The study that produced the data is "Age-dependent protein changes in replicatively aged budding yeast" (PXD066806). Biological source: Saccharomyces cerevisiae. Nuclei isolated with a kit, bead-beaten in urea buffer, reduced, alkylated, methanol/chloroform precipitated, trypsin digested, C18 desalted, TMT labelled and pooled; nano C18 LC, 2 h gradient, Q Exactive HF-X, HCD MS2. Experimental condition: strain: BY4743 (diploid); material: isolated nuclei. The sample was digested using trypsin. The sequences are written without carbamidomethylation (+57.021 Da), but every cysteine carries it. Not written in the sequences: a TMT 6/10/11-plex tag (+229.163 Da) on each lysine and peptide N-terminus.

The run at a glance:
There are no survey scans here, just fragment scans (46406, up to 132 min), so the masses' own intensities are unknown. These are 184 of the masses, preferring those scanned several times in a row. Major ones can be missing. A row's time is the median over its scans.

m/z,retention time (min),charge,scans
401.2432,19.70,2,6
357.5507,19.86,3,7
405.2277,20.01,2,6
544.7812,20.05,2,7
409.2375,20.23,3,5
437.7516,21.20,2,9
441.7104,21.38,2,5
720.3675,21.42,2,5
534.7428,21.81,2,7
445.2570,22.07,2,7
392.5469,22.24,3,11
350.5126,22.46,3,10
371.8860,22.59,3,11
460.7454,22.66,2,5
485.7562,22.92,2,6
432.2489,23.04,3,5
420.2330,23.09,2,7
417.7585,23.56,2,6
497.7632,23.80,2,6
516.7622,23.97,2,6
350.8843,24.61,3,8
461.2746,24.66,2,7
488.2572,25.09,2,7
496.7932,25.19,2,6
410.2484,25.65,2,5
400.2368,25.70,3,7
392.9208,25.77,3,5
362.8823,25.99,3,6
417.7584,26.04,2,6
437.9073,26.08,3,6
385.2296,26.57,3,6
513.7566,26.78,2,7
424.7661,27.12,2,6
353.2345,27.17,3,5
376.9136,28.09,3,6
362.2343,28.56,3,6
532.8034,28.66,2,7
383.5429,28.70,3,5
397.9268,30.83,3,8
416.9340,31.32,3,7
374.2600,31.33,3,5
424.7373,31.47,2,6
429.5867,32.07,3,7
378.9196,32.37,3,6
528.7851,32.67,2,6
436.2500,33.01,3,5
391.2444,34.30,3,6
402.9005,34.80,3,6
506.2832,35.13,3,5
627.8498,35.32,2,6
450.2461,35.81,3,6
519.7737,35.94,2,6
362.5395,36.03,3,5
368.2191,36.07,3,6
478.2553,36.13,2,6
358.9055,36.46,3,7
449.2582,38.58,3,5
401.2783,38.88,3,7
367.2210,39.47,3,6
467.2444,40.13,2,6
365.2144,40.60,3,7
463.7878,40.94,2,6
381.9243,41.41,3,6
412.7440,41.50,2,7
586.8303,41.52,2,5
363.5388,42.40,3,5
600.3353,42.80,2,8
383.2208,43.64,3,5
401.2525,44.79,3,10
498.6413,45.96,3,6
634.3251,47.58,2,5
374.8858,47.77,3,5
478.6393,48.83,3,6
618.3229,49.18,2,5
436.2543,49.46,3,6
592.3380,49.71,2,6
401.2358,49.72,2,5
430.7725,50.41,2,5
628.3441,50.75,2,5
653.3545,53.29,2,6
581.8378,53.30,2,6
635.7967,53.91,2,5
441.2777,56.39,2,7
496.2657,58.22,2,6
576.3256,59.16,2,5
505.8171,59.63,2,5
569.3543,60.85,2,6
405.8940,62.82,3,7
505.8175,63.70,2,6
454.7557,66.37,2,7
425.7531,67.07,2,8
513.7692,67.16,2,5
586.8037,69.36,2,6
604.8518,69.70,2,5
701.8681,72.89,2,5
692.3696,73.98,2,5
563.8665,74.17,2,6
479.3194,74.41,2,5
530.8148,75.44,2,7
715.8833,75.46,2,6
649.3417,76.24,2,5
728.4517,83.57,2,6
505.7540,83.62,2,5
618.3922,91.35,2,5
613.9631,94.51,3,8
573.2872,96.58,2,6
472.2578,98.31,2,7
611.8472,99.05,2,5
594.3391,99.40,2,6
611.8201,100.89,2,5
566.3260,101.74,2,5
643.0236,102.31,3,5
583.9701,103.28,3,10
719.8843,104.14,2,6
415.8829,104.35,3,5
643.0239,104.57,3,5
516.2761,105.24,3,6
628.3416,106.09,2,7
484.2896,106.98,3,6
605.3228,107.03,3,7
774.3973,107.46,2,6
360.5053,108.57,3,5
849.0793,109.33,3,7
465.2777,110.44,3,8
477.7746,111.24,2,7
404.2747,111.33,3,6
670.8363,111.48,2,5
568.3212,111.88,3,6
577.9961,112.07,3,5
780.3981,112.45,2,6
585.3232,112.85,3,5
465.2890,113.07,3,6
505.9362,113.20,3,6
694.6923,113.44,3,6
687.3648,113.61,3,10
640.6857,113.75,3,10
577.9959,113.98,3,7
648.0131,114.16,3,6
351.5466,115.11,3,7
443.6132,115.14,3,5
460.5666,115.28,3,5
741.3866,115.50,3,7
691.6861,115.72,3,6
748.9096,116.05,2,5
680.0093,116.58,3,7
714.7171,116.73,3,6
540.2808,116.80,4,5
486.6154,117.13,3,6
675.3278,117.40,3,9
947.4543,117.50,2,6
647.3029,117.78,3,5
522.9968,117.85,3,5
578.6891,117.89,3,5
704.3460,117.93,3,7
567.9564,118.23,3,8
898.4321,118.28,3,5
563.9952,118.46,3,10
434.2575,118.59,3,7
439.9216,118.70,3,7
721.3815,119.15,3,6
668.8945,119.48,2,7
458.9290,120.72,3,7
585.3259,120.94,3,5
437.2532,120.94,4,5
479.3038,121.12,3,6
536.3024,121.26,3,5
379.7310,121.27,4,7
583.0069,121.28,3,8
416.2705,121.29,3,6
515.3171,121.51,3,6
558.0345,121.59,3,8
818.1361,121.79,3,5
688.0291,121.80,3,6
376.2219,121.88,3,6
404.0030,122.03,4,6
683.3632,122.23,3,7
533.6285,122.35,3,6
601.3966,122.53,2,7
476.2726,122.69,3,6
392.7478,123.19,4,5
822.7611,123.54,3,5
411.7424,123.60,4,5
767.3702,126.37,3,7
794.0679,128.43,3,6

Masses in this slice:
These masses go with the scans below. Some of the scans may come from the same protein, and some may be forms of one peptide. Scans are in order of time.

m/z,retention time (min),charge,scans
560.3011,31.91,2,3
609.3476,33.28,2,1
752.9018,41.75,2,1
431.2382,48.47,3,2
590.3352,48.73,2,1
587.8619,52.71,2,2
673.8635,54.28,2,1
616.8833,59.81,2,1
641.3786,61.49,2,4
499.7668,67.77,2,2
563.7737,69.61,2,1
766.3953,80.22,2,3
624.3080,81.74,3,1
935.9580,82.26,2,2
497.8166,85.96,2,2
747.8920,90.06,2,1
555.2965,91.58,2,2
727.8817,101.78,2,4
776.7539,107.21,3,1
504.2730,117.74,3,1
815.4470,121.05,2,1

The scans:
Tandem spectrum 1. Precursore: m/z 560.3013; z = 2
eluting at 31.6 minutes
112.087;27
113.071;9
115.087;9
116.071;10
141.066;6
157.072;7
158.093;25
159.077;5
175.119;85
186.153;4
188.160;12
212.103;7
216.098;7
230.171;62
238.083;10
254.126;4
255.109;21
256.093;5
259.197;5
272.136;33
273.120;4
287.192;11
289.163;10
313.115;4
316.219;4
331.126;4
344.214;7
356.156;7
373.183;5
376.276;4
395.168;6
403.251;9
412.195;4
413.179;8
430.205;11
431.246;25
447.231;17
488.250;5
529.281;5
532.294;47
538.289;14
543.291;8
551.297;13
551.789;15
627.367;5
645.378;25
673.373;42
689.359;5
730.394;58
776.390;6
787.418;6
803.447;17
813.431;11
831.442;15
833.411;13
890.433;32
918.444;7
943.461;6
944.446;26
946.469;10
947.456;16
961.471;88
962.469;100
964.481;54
Fragment annotation: Imm-R-NH3 = 112.09, y1-NH3 = 158.09, y1 = 175.12, intact tag = 230.17, int. GTN-H2O = 255.11, a1 = 259.20, y2-NH3 = 272.14, int. GTN = 273.12, b1 = 287.19, y2 = 289.16, a2 = 316.22, b2 = 344.21, y3-NH3 = 373.18, a3 = 403.25, y4-NH3 = 430.21, b3 = 431.25, y4 = 447.23, y5-NH3 = 543.29, parent-H2O²⁺ = 551.30, parent-NH3²⁺ = 551.79, a5 = 645.38, b5 = 673.37, y6 = 689.36, b6 = 730.39, y7 = 776.39, a7 = 803.45, b7-H2O = 813.43, b7 = 831.44, y8 = 833.41
Top hit: GGSEIGTNR
Confidence in the match: 0.99
Source protein: ATP-dependent 6-phosphofructokinase subunit alpha (PFK1, P16861) (or a close relative)

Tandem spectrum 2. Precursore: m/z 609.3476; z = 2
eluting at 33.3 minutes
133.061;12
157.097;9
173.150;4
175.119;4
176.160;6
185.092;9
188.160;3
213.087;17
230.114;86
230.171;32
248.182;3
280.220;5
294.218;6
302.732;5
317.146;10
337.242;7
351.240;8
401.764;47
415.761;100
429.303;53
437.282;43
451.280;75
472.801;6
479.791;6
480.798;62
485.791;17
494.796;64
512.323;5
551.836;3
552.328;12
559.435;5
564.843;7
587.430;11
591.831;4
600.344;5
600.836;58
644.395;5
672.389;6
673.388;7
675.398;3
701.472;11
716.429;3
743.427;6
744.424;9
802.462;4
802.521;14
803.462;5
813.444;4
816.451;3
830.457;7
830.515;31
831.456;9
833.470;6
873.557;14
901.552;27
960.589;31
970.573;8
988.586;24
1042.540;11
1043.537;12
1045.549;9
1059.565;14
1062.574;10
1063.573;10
Fragment annotation: y1 = 133.06, int. SP-CO = 157.10, int. SP = 185.09, y2-NH3 = 213.09, y2 = 230.11, intact tag = 230.17, y3 = 317.15, b4²⁺ = 451.28, b5-H2O²⁺ = 485.79, b5²⁺ = 494.80, a1 = 559.44, b1 = 587.43, parent-H2O²⁺ = 600.34, parent-NH3²⁺ = 600.84, b2 = 701.47, a3 = 802.52, b3 = 830.52, a4 = 873.56, b4 = 901.55, a5 = 960.59, b5-H2O = 970.57, b5 = 988.59
Top hit: KNEASPN
Confidence in the match: 0.99
Source protein: ATP-dependent 6-phosphofructokinase subunit alpha (PFK1, P16861)

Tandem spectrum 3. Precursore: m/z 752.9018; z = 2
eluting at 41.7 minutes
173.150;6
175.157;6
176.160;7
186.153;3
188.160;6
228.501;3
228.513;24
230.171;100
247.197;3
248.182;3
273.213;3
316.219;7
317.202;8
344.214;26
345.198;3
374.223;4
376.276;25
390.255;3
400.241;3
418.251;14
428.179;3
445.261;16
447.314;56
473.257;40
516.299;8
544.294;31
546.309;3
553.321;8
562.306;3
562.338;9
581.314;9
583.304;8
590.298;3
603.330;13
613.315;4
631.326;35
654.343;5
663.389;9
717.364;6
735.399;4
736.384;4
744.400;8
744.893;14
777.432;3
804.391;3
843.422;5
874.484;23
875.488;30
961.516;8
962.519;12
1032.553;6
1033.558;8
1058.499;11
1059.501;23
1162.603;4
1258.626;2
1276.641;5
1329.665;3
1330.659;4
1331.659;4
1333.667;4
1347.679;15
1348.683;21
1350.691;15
Fragment annotation: intact tag = 230.17, a1 = 316.22, b1 = 344.21, y1 = 376.28, int. PNTD = 428.18, a2 = 445.26, y2 = 447.31, b2 = 473.26, a3 = 516.30, b3 = 544.29, y3 = 562.34, a4 = 603.33, b4-H2O = 613.32, b4 = 631.33, y4 = 663.39, y5 = 777.43, y6 = 874.48, y7 = 961.52, y8 = 1032.55, b8 = 1058.50
Top hit: NEASPNTDAK
Confidence in the match: 0.99
Source protein: ATP-dependent 6-phosphofructokinase subunit alpha (PFK1, P16861)

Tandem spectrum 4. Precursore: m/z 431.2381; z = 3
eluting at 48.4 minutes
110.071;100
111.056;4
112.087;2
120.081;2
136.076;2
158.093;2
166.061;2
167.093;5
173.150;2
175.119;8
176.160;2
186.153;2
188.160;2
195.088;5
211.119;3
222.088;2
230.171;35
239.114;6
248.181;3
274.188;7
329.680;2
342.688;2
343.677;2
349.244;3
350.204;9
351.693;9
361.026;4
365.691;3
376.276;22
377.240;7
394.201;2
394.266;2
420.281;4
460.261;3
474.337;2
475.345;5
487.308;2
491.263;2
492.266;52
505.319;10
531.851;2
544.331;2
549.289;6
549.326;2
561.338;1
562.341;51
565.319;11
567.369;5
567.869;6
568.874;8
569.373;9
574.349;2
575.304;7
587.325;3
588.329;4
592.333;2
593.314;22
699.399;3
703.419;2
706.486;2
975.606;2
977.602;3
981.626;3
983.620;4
Fragment annotation: Imm-H = 110.07, Imm-F = 120.08, int. HG-CO = 167.09, int. HG = 195.09, int. TH-CO = 211.12, intact tag = 230.17, int. TH = 239.11, a1 = 349.24, y4²⁺ = 350.20, b4²⁺ = 365.69, y1 = 376.28, b1 = 377.24, b5²⁺ = 394.20, y2-H2O = 487.31, b2 = 492.27, y2 = 505.32, y3-H2O = 544.33, y3 = 562.34, a3 = 565.32, b3-H2O = 575.30, b3 = 593.31, y4 = 699.40
Top hit: FDTHGEK
Confidence in the match: 0.99
Source protein: ATP-dependent 6-phosphofructokinase subunit alpha (PFK1, P16861)

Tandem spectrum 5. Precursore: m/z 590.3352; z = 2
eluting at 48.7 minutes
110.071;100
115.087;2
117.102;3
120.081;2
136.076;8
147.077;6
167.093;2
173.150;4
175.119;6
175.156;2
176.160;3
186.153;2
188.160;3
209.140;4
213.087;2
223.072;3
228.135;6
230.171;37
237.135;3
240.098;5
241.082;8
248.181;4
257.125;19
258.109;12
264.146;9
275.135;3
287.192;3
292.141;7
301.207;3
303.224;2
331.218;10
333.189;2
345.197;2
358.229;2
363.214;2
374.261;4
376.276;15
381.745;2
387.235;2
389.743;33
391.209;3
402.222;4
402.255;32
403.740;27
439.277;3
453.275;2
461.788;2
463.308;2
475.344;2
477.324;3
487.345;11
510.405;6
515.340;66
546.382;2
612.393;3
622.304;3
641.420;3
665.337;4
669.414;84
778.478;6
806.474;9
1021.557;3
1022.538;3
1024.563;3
Fragment annotation: Imm-H = 110.07, y1 = 147.08, int. HV-CO = 209.14, int. VQ = 228.14, intact tag = 230.17, int. HV = 237.14, y2-H2O = 257.13, y2-NH3 = 258.11, y2 = 275.14, int. PGH = 292.14, a1 = 303.22, b1 = 331.22, a2 = 374.26, int. PGHV = 391.21, b2 = 402.26, b6²⁺ = 403.74, b7²⁺ = 453.28, a3 = 487.35, b3 = 515.34, b4 = 612.39, a5 = 641.42, y6 = 665.34, b5 = 669.41, a6 = 778.48, b6 = 806.47
Top hit: TAIPGHVQQ
Confidence in the match: 0.99
Source protein: ATP-dependent 6-phosphofructokinase subunit alpha (PFK1, P16861)

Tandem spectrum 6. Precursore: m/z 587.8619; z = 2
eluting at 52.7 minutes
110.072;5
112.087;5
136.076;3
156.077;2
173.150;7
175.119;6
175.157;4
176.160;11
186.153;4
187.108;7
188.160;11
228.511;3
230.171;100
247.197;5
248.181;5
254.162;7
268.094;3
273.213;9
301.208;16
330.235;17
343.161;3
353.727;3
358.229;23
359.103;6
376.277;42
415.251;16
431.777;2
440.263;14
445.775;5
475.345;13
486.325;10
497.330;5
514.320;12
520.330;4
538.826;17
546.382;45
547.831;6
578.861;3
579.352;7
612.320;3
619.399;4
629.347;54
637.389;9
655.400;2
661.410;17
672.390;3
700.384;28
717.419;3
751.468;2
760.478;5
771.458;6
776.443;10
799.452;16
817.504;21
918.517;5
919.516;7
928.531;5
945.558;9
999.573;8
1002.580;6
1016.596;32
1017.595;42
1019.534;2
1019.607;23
Fragment annotation: intact tag = 230.17, a1 = 330.24, int. GVDA = 343.16, b1 = 358.23, y1 = 376.28, b2 = 415.25, y2 = 475.35, a3 = 486.33, b3 = 514.32, y3 = 546.38, parent-H2O²⁺ = 578.86, parent-NH3²⁺ = 579.35, b4-NH3 = 612.32, b4 = 629.35, y4 = 661.41, a5 = 672.39, b5 = 700.38, y5 = 760.48, a6 = 771.46, b6 = 799.45, y6 = 817.50
Top hit: QGVDAVK
Confidence in the match: 0.99
Source protein: ATP-dependent 6-phosphofructokinase subunit alpha (PFK1, P16861)

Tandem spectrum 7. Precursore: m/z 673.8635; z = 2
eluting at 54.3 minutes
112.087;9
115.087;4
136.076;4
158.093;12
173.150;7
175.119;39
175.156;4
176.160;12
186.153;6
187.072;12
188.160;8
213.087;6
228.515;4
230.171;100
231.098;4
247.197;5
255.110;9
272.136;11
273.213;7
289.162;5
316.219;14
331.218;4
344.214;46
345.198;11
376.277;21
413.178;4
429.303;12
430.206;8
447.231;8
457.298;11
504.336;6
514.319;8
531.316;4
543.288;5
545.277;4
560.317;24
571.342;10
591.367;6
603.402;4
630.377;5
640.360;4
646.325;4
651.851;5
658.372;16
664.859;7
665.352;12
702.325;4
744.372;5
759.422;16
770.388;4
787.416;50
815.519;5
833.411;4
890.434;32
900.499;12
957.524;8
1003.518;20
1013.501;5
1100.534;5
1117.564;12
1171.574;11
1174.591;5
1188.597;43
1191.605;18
Compared with scan 1, this peptide measures about 227.12 Da heavier. Recurring here: that scan's y1, y2, y4 and y8. Moved by the same mass: that scan's b1 to 514.32 (b3 here), b2 to 571.34 (b4 here), b3 to 658.37 (b5 here), b5 to 900.50 (b7 here), b6 to 957.52 (b8 here).
Fragment annotation: Imm-R-NH3 = 112.09, y1-NH3 = 158.09, y1 = 175.12, intact tag = 230.17, y2-NH3 = 272.14, y2 = 289.16, a1 = 316.22, b1 = 344.21, a2 = 429.30, y4-NH3 = 430.21, y4 = 447.23, b2 = 457.30, b3 = 514.32, y5-NH3 = 543.29, y5 = 560.32, b4 = 571.34, a5 = 630.38, b5-H2O = 640.36, b5 = 658.37, parent-H2O²⁺ = 664.86, parent-NH3²⁺ = 665.35, a6 = 759.42, b6-NH3 = 770.39, b6 = 787.42, y8 = 833.41, y9 = 890.43, b7 = 900.50, b8 = 957.52, y10 = 1003.52
Top hit: NLGGSEIGTNR
Confidence in the match: 0.99
Source protein: ATP-dependent 6-phosphofructokinase subunit alpha (PFK1, P16861)

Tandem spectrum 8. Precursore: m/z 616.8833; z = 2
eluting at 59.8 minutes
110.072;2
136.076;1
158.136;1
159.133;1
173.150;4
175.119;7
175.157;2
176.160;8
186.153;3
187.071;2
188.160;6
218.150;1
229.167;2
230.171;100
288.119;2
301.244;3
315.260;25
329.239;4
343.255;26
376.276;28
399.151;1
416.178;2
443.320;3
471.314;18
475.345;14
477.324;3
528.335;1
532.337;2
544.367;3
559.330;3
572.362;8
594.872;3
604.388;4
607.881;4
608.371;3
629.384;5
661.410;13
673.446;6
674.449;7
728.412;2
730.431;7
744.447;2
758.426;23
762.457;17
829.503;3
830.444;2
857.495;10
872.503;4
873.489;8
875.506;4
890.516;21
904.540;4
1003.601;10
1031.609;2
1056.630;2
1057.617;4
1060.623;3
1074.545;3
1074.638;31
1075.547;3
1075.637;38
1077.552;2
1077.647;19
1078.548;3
Fragment annotation: int. GE = 187.07, intact tag = 230.17, int. TGE = 288.12, a1 = 315.26, b1 = 343.26, y1 = 376.28, int. QTGE = 416.18, a2 = 443.32, b2 = 471.31, y2 = 475.35, a3 = 544.37, b3 = 572.36, y3 = 604.39, parent-H2O²⁺ = 607.88, parent-NH3²⁺ = 608.37, b4 = 629.38, y4 = 661.41, a5 = 730.43, y5-H2O = 744.45, b5 = 758.43, y5 = 762.46, a6 = 829.50, b6 = 857.50, y6-H2O = 872.50, y6-NH3 = 873.49, y6 = 890.52
Top hit: IQTGEVK
Confidence in the match: 0.99
Source protein: ATP-dependent 6-phosphofructokinase subunit alpha (PFK1, P16861)

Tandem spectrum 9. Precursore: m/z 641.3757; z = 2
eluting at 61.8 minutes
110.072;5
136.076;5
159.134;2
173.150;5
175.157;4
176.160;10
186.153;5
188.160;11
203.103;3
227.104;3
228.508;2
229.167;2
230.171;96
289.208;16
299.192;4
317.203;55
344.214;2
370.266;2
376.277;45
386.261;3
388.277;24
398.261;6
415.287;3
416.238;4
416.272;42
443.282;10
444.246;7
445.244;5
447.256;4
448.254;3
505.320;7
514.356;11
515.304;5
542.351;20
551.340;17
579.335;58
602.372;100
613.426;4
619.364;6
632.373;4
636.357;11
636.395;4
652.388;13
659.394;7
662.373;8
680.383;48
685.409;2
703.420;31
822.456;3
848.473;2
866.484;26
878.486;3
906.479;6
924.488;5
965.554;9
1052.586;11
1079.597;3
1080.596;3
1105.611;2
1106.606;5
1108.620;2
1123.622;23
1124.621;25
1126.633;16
Fragment annotation: Imm-Y = 136.08, int. PE = 227.10, intact tag = 230.17, a1 = 289.21, b1 = 317.20, y1 = 376.28, a2 = 388.28, b2-H2O = 398.26, b2 = 416.27, y2 = 505.32, a3 = 551.34, b3 = 579.34, y3 = 602.37, parent-H2O²⁺ = 632.37, a4 = 652.39, b4-H2O = 662.37, b4 = 680.38, y4-H2O = 685.41, y4 = 703.42, y5-H2O = 848.47, y5 = 866.48, a6 = 878.49, b6 = 906.48, y6 = 965.55
Top hit: SVYTPEK
Confidence in the match: 0.99
Source protein: ATP-dependent 6-phosphofructokinase subunit alpha (PFK1, P16861)

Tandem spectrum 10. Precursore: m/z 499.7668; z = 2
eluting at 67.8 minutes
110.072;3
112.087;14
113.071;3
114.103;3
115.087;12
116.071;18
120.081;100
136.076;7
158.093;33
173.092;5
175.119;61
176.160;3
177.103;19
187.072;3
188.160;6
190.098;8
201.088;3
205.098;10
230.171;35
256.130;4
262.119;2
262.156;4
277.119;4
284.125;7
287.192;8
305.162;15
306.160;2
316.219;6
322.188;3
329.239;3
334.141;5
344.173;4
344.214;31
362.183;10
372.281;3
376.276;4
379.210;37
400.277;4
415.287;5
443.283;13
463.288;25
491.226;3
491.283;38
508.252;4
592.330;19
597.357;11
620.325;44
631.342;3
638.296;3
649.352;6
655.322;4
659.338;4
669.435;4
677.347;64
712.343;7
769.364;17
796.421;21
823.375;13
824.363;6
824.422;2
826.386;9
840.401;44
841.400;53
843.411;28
Fragment annotation: Imm-R-NH3 = 112.09, Imm-F = 120.08, y1-NH3 = 158.09, y1 = 175.12, int. GF-CO = 177.10, int. EG = 187.07, int. GF = 205.10, intact tag = 230.17, int. FE = 277.12, b1 = 287.19, y2-NH3 = 305.16, a2 = 316.22, y2 = 322.19, int. GFE = 334.14, b2 = 344.21, y3-NH3 = 362.18, y3 = 379.21, a3 = 463.29, y4-NH3 = 491.23, b3 = 491.28, y4 = 508.25, a4 = 592.33, b4 = 620.33, y5-NH3 = 638.30, a5 = 649.35, y5 = 655.32, b5-H2O = 659.34, b5 = 677.35, y6 = 712.34, a6 = 796.42, b6 = 824.42
Top hit: GGFEGFR
Confidence in the match: 0.99
Source protein: ATP-dependent 6-phosphofructokinase subunit alpha (PFK1, P16861)

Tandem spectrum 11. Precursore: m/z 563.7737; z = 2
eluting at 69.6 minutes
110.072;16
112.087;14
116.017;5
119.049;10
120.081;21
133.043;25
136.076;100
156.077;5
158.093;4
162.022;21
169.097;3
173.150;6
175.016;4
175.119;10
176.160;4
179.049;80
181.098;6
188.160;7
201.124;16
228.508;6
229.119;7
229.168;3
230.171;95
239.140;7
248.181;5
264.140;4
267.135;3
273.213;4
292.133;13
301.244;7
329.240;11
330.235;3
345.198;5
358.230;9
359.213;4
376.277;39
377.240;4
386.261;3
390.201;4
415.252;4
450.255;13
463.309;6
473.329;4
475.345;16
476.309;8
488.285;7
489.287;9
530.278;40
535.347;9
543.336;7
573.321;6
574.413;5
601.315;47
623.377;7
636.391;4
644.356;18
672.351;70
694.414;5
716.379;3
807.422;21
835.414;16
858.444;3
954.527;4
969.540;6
Fragment annotation: Imm-C(cam) = 133.04, Imm-Y = 136.08, y1 = 179.05, intact tag = 230.17, y2 = 292.13, a1 = 330.24, b1 = 358.23, b2 = 415.25, b3 = 530.28, a4 = 573.32, b4 = 601.32, a5 = 644.36, b5 = 672.35, a6 = 807.42, b6 = 835.41
Top hit: QGDAAYLC
Confidence in the match: 0.99
Source protein: Inositol phosphosphingolipids phospholipase C (ISC1, P40015)

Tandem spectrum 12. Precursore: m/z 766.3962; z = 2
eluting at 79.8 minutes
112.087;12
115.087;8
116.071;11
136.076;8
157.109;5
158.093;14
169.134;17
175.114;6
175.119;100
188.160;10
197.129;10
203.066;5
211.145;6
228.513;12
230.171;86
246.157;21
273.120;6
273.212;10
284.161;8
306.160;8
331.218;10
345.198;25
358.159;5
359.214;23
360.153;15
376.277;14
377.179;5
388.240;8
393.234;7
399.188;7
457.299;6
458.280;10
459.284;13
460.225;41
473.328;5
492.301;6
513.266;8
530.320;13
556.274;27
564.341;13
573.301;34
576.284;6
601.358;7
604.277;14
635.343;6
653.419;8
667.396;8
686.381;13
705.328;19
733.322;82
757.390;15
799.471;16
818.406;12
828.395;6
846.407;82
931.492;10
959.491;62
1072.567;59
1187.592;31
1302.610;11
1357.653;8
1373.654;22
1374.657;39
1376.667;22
Fragment annotation: Imm-R-NH3 = 112.09, y1-H2O = 157.11, y1-NH3 = 158.09, int. PV-CO = 169.13, y1 = 175.12, int. PV = 197.13, int. SD = 203.07, int. LP = 211.15, intact tag = 230.17, y2-NH3 = 273.12, int. PVS = 284.16, b1 = 345.20, y3-NH3 = 360.15, y3 = 377.18, int. PVSD = 399.19, b2 = 460.23, y5-NH3 = 556.27, y5 = 573.30, a4 = 576.28, b4 = 604.28, y6 = 686.38, a5 = 705.33, b5 = 733.32, parent-H2O²⁺ = 757.39, y7 = 799.47, a6 = 818.41, b6-H2O = 828.40, b6 = 846.41, a7 = 931.49, b7 = 959.49, y10 = 1072.57, y11 = 1187.59
Top hit: DDGSELLPVSDR
Confidence in the match: 0.99
Source protein: ATP-dependent 6-phosphofructokinase subunit alpha (PFK1, P16861)

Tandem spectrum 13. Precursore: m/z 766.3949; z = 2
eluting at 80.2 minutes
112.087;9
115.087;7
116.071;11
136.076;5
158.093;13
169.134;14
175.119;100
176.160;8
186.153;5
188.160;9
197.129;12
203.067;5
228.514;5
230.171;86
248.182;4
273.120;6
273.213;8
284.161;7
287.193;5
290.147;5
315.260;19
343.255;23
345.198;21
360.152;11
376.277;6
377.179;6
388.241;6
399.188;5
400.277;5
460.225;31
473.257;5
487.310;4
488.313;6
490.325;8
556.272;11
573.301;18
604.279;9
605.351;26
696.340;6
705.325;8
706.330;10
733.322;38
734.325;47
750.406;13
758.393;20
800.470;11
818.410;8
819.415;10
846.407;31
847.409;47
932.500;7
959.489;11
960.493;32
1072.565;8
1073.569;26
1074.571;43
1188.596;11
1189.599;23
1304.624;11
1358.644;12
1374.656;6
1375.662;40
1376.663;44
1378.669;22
Same precursor as scan 12 and at about the same time. Recurring here: scan 12's b4, b5, b6, b7, y1, y3, y5 and y10.
Fragment annotation: Imm-R-NH3 = 112.09, y1-NH3 = 158.09, y1 = 175.12, intact tag = 230.17, y2-NH3 = 273.12, int. PVS = 284.16, y2 = 290.15, b1 = 345.20, y3-NH3 = 360.15, y3 = 377.18, int. PVSD = 399.19, b2 = 460.23, y5-NH3 = 556.27, y5 = 573.30, b4 = 604.28, a5 = 705.33, b5 = 733.32, a6 = 818.41, b6 = 846.41, b7 = 959.49, y10 = 1072.57
Top hit: DDGSELLPVSDR
Confidence in the match: 0.99
Source protein: ATP-dependent 6-phosphofructokinase subunit alpha (PFK1, P16861)

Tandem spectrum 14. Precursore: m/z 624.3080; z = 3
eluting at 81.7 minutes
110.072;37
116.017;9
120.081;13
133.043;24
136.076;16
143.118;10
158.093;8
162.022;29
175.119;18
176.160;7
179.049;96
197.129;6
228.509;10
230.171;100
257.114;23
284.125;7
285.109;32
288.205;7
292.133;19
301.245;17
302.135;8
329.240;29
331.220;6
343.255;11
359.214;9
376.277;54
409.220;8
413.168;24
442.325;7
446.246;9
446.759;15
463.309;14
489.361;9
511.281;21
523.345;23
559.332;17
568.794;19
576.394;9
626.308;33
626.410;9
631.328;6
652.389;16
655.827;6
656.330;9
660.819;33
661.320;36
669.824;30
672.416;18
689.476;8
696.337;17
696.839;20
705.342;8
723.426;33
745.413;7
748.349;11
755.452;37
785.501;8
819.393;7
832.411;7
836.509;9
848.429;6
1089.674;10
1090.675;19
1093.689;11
Fragment annotation: Imm-H = 110.07, Imm-C(cam) = 133.04, y1 = 179.05, intact tag = 230.17, y2 = 292.13, a1 = 301.25, b1 = 329.24, b6²⁺ = 446.76, b7²⁺ = 511.28, b8²⁺ = 568.79, b9²⁺ = 626.31, b4 = 626.41, b10-H2O²⁺ = 660.82, b10-H2O²⁺ 13C = 661.32, b10²⁺ = 669.82, b11-H2O²⁺ = 696.34, b11-H2O²⁺ 13C = 696.84, b11²⁺ = 705.34, b5 = 755.45
Top hit: VPTVEHEDDSAAVIC
Confidence in the match: 0.99
Source protein: ATP-dependent 6-phosphofructokinase subunit alpha (PFK1, P16861)

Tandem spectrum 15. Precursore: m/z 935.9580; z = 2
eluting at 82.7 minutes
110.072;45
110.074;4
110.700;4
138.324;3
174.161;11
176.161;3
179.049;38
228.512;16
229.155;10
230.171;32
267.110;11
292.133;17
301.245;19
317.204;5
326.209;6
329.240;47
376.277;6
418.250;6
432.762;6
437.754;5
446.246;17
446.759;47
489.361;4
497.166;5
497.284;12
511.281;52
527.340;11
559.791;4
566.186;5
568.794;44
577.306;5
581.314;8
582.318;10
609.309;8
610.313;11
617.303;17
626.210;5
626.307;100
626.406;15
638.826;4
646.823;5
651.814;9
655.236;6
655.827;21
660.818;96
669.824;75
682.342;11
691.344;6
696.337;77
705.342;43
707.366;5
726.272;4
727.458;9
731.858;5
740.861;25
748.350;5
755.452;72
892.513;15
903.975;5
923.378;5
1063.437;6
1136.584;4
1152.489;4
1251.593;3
Same neutral mass as scan 14, at another charge. Recurring here: that scan's b5, b7²⁺, b8²⁺, b9²⁺, b10²⁺, b11²⁺, y1 and y2.
Fragment annotation: Imm-H = 110.07, y1 = 179.05, intact tag = 230.17, int. EH = 267.11, y2 = 292.13, a1 = 301.25, b1 = 329.24, int. HEDD = 497.17, b7²⁺ = 511.28, b3 = 527.34, b8-H2O²⁺ = 559.79, b8²⁺ = 568.79, b9-H2O²⁺ = 617.30, b9²⁺ = 626.31, b4 = 626.41, b10-H2O²⁺ = 660.82, b10²⁺ = 669.82, b11-H2O²⁺ = 696.34, b11²⁺ = 705.34, a5 = 727.46, b12-H2O²⁺ = 731.86, b12²⁺ = 740.86, b5 = 755.45, b6 = 892.51, b8 = 1136.58
Top hit: VPTVEHEDDSAAVIC
Confidence in the match: 0.99
Source protein: ATP-dependent 6-phosphofructokinase subunit alpha (PFK1, P16861)

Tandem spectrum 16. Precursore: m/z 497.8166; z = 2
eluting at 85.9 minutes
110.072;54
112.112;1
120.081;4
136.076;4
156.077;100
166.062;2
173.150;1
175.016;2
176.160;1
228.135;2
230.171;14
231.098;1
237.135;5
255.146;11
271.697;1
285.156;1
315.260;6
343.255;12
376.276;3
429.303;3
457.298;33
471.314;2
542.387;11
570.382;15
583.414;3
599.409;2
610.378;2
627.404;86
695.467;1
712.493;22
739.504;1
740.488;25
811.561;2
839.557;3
Fragment annotation: Imm-H = 110.07, y1 = 156.08, int. NI = 228.14, intact tag = 230.17, y2-H2O = 237.14, y2 = 255.15, int. NIG = 285.16, a1 = 315.26, b1 = 343.26, a2 = 429.30, b2 = 457.30, a3 = 542.39, b3 = 570.38, a4 = 599.41, b4-NH3 = 610.38, b4 = 627.40, a5 = 712.49, b5 = 740.49, a6 = 811.56, b6 = 839.56
Top hit: LNIGIVH
Confidence in the match: 0.99
Source protein: ATP-dependent 6-phosphofructokinase subunit alpha (PFK1, P16861)

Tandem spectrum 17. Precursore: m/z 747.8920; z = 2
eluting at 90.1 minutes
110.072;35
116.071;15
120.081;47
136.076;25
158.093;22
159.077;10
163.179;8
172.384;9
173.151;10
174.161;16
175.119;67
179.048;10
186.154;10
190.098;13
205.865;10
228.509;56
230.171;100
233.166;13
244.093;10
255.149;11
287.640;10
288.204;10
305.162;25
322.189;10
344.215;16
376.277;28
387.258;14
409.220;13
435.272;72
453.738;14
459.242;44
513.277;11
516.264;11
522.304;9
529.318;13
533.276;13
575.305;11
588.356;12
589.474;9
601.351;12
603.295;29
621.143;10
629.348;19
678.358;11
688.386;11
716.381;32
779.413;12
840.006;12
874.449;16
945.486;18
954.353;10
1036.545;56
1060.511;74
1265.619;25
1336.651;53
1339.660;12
Fragment annotation: Imm-F = 120.08, y1-NH3 = 158.09, int. TG = 159.08, y1 = 175.12, intact tag = 230.17, int. GAD = 244.09, y2-NH3 = 305.16, y2 = 322.19, b2 = 344.22, y3 = 435.27, b3 = 459.24, b4 = 516.26, y4-NH3 = 533.28, b5 = 603.30, y6 = 678.36, a6 = 688.39, b6 = 716.38, y7 = 779.41, b8 = 874.45, b9 = 945.49, y10 = 1036.55, b10 = 1060.51
Top hit: GGDGSLTGADLFR
Confidence in the match: 0.99
Source protein: ATP-dependent 6-phosphofructokinase subunit alpha (PFK1, P16861) (or a close relative)

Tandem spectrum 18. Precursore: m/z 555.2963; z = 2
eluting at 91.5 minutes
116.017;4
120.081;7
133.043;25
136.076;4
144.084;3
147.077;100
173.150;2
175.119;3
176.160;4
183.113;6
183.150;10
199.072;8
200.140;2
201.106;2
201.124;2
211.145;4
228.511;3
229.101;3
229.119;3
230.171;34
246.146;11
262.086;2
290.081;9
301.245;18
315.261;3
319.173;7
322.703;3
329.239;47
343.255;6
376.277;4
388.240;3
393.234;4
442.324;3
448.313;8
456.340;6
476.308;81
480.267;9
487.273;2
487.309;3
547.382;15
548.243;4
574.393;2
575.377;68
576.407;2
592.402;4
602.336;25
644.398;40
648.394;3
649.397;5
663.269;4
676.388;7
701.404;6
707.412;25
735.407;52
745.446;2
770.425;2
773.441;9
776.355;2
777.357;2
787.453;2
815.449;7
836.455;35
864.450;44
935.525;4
Fragment annotation: Imm-F = 120.08, Imm-C(cam) = 133.04, y1 = 147.08, y2-NH3 = 229.12, intact tag = 230.17, y2 = 246.15, int. CE-CO = 262.09, int. CE = 290.08, a1 = 301.25, b1 = 329.24, a2 = 448.31, b2 = 476.31, a3 = 547.38, b3 = 575.38, a4 = 707.41, b4 = 735.41, a5 = 836.46, b5 = 864.45
Top hit: VFVCEVQ
Confidence in the match: 0.95
Source protein: ATP-dependent 6-phosphofructokinase subunit alpha (PFK1, P16861)

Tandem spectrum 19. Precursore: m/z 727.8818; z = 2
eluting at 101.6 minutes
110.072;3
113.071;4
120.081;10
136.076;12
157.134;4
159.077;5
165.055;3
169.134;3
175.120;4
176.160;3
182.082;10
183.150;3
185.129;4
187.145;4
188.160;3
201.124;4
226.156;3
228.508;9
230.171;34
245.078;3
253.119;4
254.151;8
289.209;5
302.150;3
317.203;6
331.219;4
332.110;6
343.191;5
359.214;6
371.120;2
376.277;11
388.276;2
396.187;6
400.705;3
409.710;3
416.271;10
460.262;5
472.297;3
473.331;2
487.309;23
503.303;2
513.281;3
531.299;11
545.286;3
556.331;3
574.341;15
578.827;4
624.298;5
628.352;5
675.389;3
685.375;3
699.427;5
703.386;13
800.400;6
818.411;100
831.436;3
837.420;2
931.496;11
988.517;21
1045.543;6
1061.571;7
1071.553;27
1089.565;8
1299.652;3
Fragment annotation: Imm-Y = 136.08, int. IA-CO = 157.13, int. AS = 159.08, y1 = 182.08, int. IA = 185.13, intact tag = 230.17, int. ED = 245.08, y2 = 253.12, a1 = 289.21, b1 = 317.20, int. SED = 332.11, a2 = 388.28, b2 = 416.27, b3 = 487.31, b4-H2O = 556.33, b4 = 574.34, a5 = 675.39, b5-H2O = 685.38, b5 = 703.39, b6-H2O = 800.40, b6 = 818.41, b7 = 931.50, b8 = 988.52, a9 = 1061.57, b9-H2O = 1071.55, b9 = 1089.57
Top hit: SVASEDLGTIAY
Confidence in the match: 0.99
Source protein: ATP-dependent 6-phosphofructokinase subunit alpha (PFK1, P16861)

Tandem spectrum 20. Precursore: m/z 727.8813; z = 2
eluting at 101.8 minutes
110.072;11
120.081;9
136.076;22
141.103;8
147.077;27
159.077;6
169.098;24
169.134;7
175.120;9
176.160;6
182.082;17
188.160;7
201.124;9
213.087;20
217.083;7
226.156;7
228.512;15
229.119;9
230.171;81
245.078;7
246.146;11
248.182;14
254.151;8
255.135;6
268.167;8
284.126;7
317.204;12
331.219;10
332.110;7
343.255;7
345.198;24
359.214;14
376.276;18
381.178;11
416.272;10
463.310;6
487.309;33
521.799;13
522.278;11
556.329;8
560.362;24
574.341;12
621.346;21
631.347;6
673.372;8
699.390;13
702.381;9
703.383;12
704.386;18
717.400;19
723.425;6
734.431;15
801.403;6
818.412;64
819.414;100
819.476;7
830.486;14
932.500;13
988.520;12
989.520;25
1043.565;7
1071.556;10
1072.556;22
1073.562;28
Same precursor as scan 19 and at about the same time. The peaks in common include that scan's b1, b2, b3, b4, b5, b6, b8 and y1.
Fragment annotation: Imm-Y = 136.08, y1 = 182.08, intact tag = 230.17, b1 = 317.20, int. SED = 332.11, b2 = 416.27, b3 = 487.31, b4-H2O = 556.33, b4 = 574.34, b5 = 703.38, b6 = 818.41, b8 = 988.52, b9-H2O = 1071.56
Top hit: SVASEDLGTIAY
Confidence in the match: 0.99
Source protein: ATP-dependent 6-phosphofructokinase subunit alpha (PFK1, P16861)

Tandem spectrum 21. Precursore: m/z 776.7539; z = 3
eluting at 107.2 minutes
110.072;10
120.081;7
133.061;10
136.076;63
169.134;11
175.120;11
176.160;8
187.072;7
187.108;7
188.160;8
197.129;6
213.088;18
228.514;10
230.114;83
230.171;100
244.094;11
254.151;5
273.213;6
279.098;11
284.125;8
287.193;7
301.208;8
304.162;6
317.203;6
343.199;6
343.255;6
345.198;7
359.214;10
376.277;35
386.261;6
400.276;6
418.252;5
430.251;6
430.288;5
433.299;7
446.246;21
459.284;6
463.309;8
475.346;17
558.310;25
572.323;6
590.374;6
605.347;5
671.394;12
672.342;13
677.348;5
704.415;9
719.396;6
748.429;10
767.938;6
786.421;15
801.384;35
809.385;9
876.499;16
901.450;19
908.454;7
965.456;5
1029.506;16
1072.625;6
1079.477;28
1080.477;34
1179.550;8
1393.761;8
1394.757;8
Fragment annotation: intact tag = 230.17, a1 = 273.21, b1 = 301.21, y1 = 376.28, b2 = 430.25, y2 = 475.35, b4 = 558.31, y3 = 590.37, b5 = 671.39, y4 = 704.42, b6 = 786.42, y6 = 876.50, b7 = 901.45, b8 = 1029.51, y8 = 1072.63
Top hit: AEGALDDQLNPVTANDVK
Confidence in the match: 0.99
Source protein: ATP-dependent 6-phosphofructokinase subunit alpha (PFK1, P16861)

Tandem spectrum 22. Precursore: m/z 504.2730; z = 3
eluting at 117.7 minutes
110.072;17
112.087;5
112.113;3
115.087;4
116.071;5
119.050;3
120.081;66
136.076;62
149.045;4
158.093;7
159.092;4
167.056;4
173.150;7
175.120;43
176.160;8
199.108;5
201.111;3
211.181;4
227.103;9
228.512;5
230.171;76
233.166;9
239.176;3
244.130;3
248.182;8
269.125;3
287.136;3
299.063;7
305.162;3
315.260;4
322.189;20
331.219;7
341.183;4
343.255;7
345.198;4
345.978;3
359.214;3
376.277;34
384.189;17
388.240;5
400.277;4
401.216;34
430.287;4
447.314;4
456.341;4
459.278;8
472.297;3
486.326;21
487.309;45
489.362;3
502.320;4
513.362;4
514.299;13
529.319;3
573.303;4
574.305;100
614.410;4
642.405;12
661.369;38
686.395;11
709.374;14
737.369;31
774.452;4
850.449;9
Fragment annotation: Imm-R-NH3 = 112.09, Imm-F = 120.08, Imm-Y = 136.08, y1-NH3 = 158.09, y1 = 175.12, int. PE-CO = 199.11, y3²⁺ = 201.11, int. PE = 227.10, intact tag = 230.17, y2-NH3 = 287.14, b1 = 331.22, y3-NH3 = 384.19, b2 = 388.24, y3 = 401.22, b3 = 459.28, y4 = 514.30, b4 = 574.31, y5 = 661.37, a5 = 709.37, b5 = 737.37, y6 = 774.45, b6 = 850.45
Top hit: TGADYIFIPER
Confidence in the match: 0.99
Source protein: ATP-dependent 6-phosphofructokinase subunit alpha (PFK1, P16861)

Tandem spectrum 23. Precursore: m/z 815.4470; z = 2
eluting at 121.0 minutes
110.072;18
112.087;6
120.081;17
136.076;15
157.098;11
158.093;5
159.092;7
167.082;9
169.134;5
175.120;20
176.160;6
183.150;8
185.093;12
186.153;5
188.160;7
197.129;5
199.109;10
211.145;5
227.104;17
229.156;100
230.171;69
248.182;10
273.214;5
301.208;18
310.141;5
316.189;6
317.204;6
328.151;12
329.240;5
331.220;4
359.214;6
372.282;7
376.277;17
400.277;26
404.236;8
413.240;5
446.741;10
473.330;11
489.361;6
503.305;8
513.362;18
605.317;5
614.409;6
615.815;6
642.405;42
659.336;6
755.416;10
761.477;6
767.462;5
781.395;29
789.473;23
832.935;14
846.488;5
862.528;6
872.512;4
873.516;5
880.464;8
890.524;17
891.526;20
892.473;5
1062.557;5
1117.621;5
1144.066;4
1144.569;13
Fragment annotation: Imm-F = 120.08, y2-H2O = 211.15, y2 = 229.16, intact tag = 230.17, a1 = 273.21, b1 = 301.21, int. TPE-H2O = 310.14, y3 = 316.19, int. TPE = 328.15, a2 = 372.28, b2 = 400.28, y4 = 413.24, b3 = 513.36, a4 = 614.41, b4 = 642.41, a5 = 761.48, b5 = 789.47, a6 = 862.53, b6-H2O = 872.51, b6 = 890.52
Top hit: AVLEFTPETPSPL
Confidence in the match: 0.99
Source protein: ATP-dependent 6-phosphofructokinase subunit alpha (PFK1, P16861)

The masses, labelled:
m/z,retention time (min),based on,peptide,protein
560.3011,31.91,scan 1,GGSEIGTNR,PFK1 (or a close relative)
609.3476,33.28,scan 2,KNEASPN,PFK1
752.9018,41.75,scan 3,NEASPNTDAK,PFK1
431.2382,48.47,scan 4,FDTHGEK,PFK1
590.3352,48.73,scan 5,TAIPGHVQQ,PFK1
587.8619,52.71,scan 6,QGVDAVK,PFK1
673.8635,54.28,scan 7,NLGGSEIGTNR,PFK1
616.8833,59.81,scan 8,IQTGEVK,PFK1
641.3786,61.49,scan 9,SVYTPEK,PFK1
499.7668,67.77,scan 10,GGFEGFR,PFK1
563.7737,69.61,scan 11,QGDAAYLC,ISC1
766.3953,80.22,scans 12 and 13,DDGSELLPVSDR,PFK1
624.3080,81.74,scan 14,VPTVEHEDDSAAVIC,PFK1
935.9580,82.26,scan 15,VPTVEHEDDSAAVIC,PFK1
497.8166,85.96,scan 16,LNIGIVH,PFK1
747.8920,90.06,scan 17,GGDGSLTGADLFR,PFK1 (or a close relative)
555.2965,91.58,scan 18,VFVCEVQ,PFK1
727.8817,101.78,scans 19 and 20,SVASEDLGTIAY,PFK1
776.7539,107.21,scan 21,AEGALDDQLNPVTANDVK,PFK1
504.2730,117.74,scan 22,TGADYIFIPER,PFK1
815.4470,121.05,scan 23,AVLEFTPETPSPL,PFK1

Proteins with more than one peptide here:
- Scans 1, 2, 3, 4, 5, 6, 7, 8, 9, 10, 12, 13, 14, 15, 16, 17, 18, 19, 20, 21, 22 and 23: 19 peptides of ATP-dependent 6-phosphofructokinase subunit alpha (PFK1, P16861). These scans cover residues 307-319, 413-423, 454-471, 506-525, 582-600, 637-643, 655-677, 691-697, 761-767, 786-792, 854-862, 891-901 and 907-928 of its 987 residues. 2 of the peptides could also come from a close relative.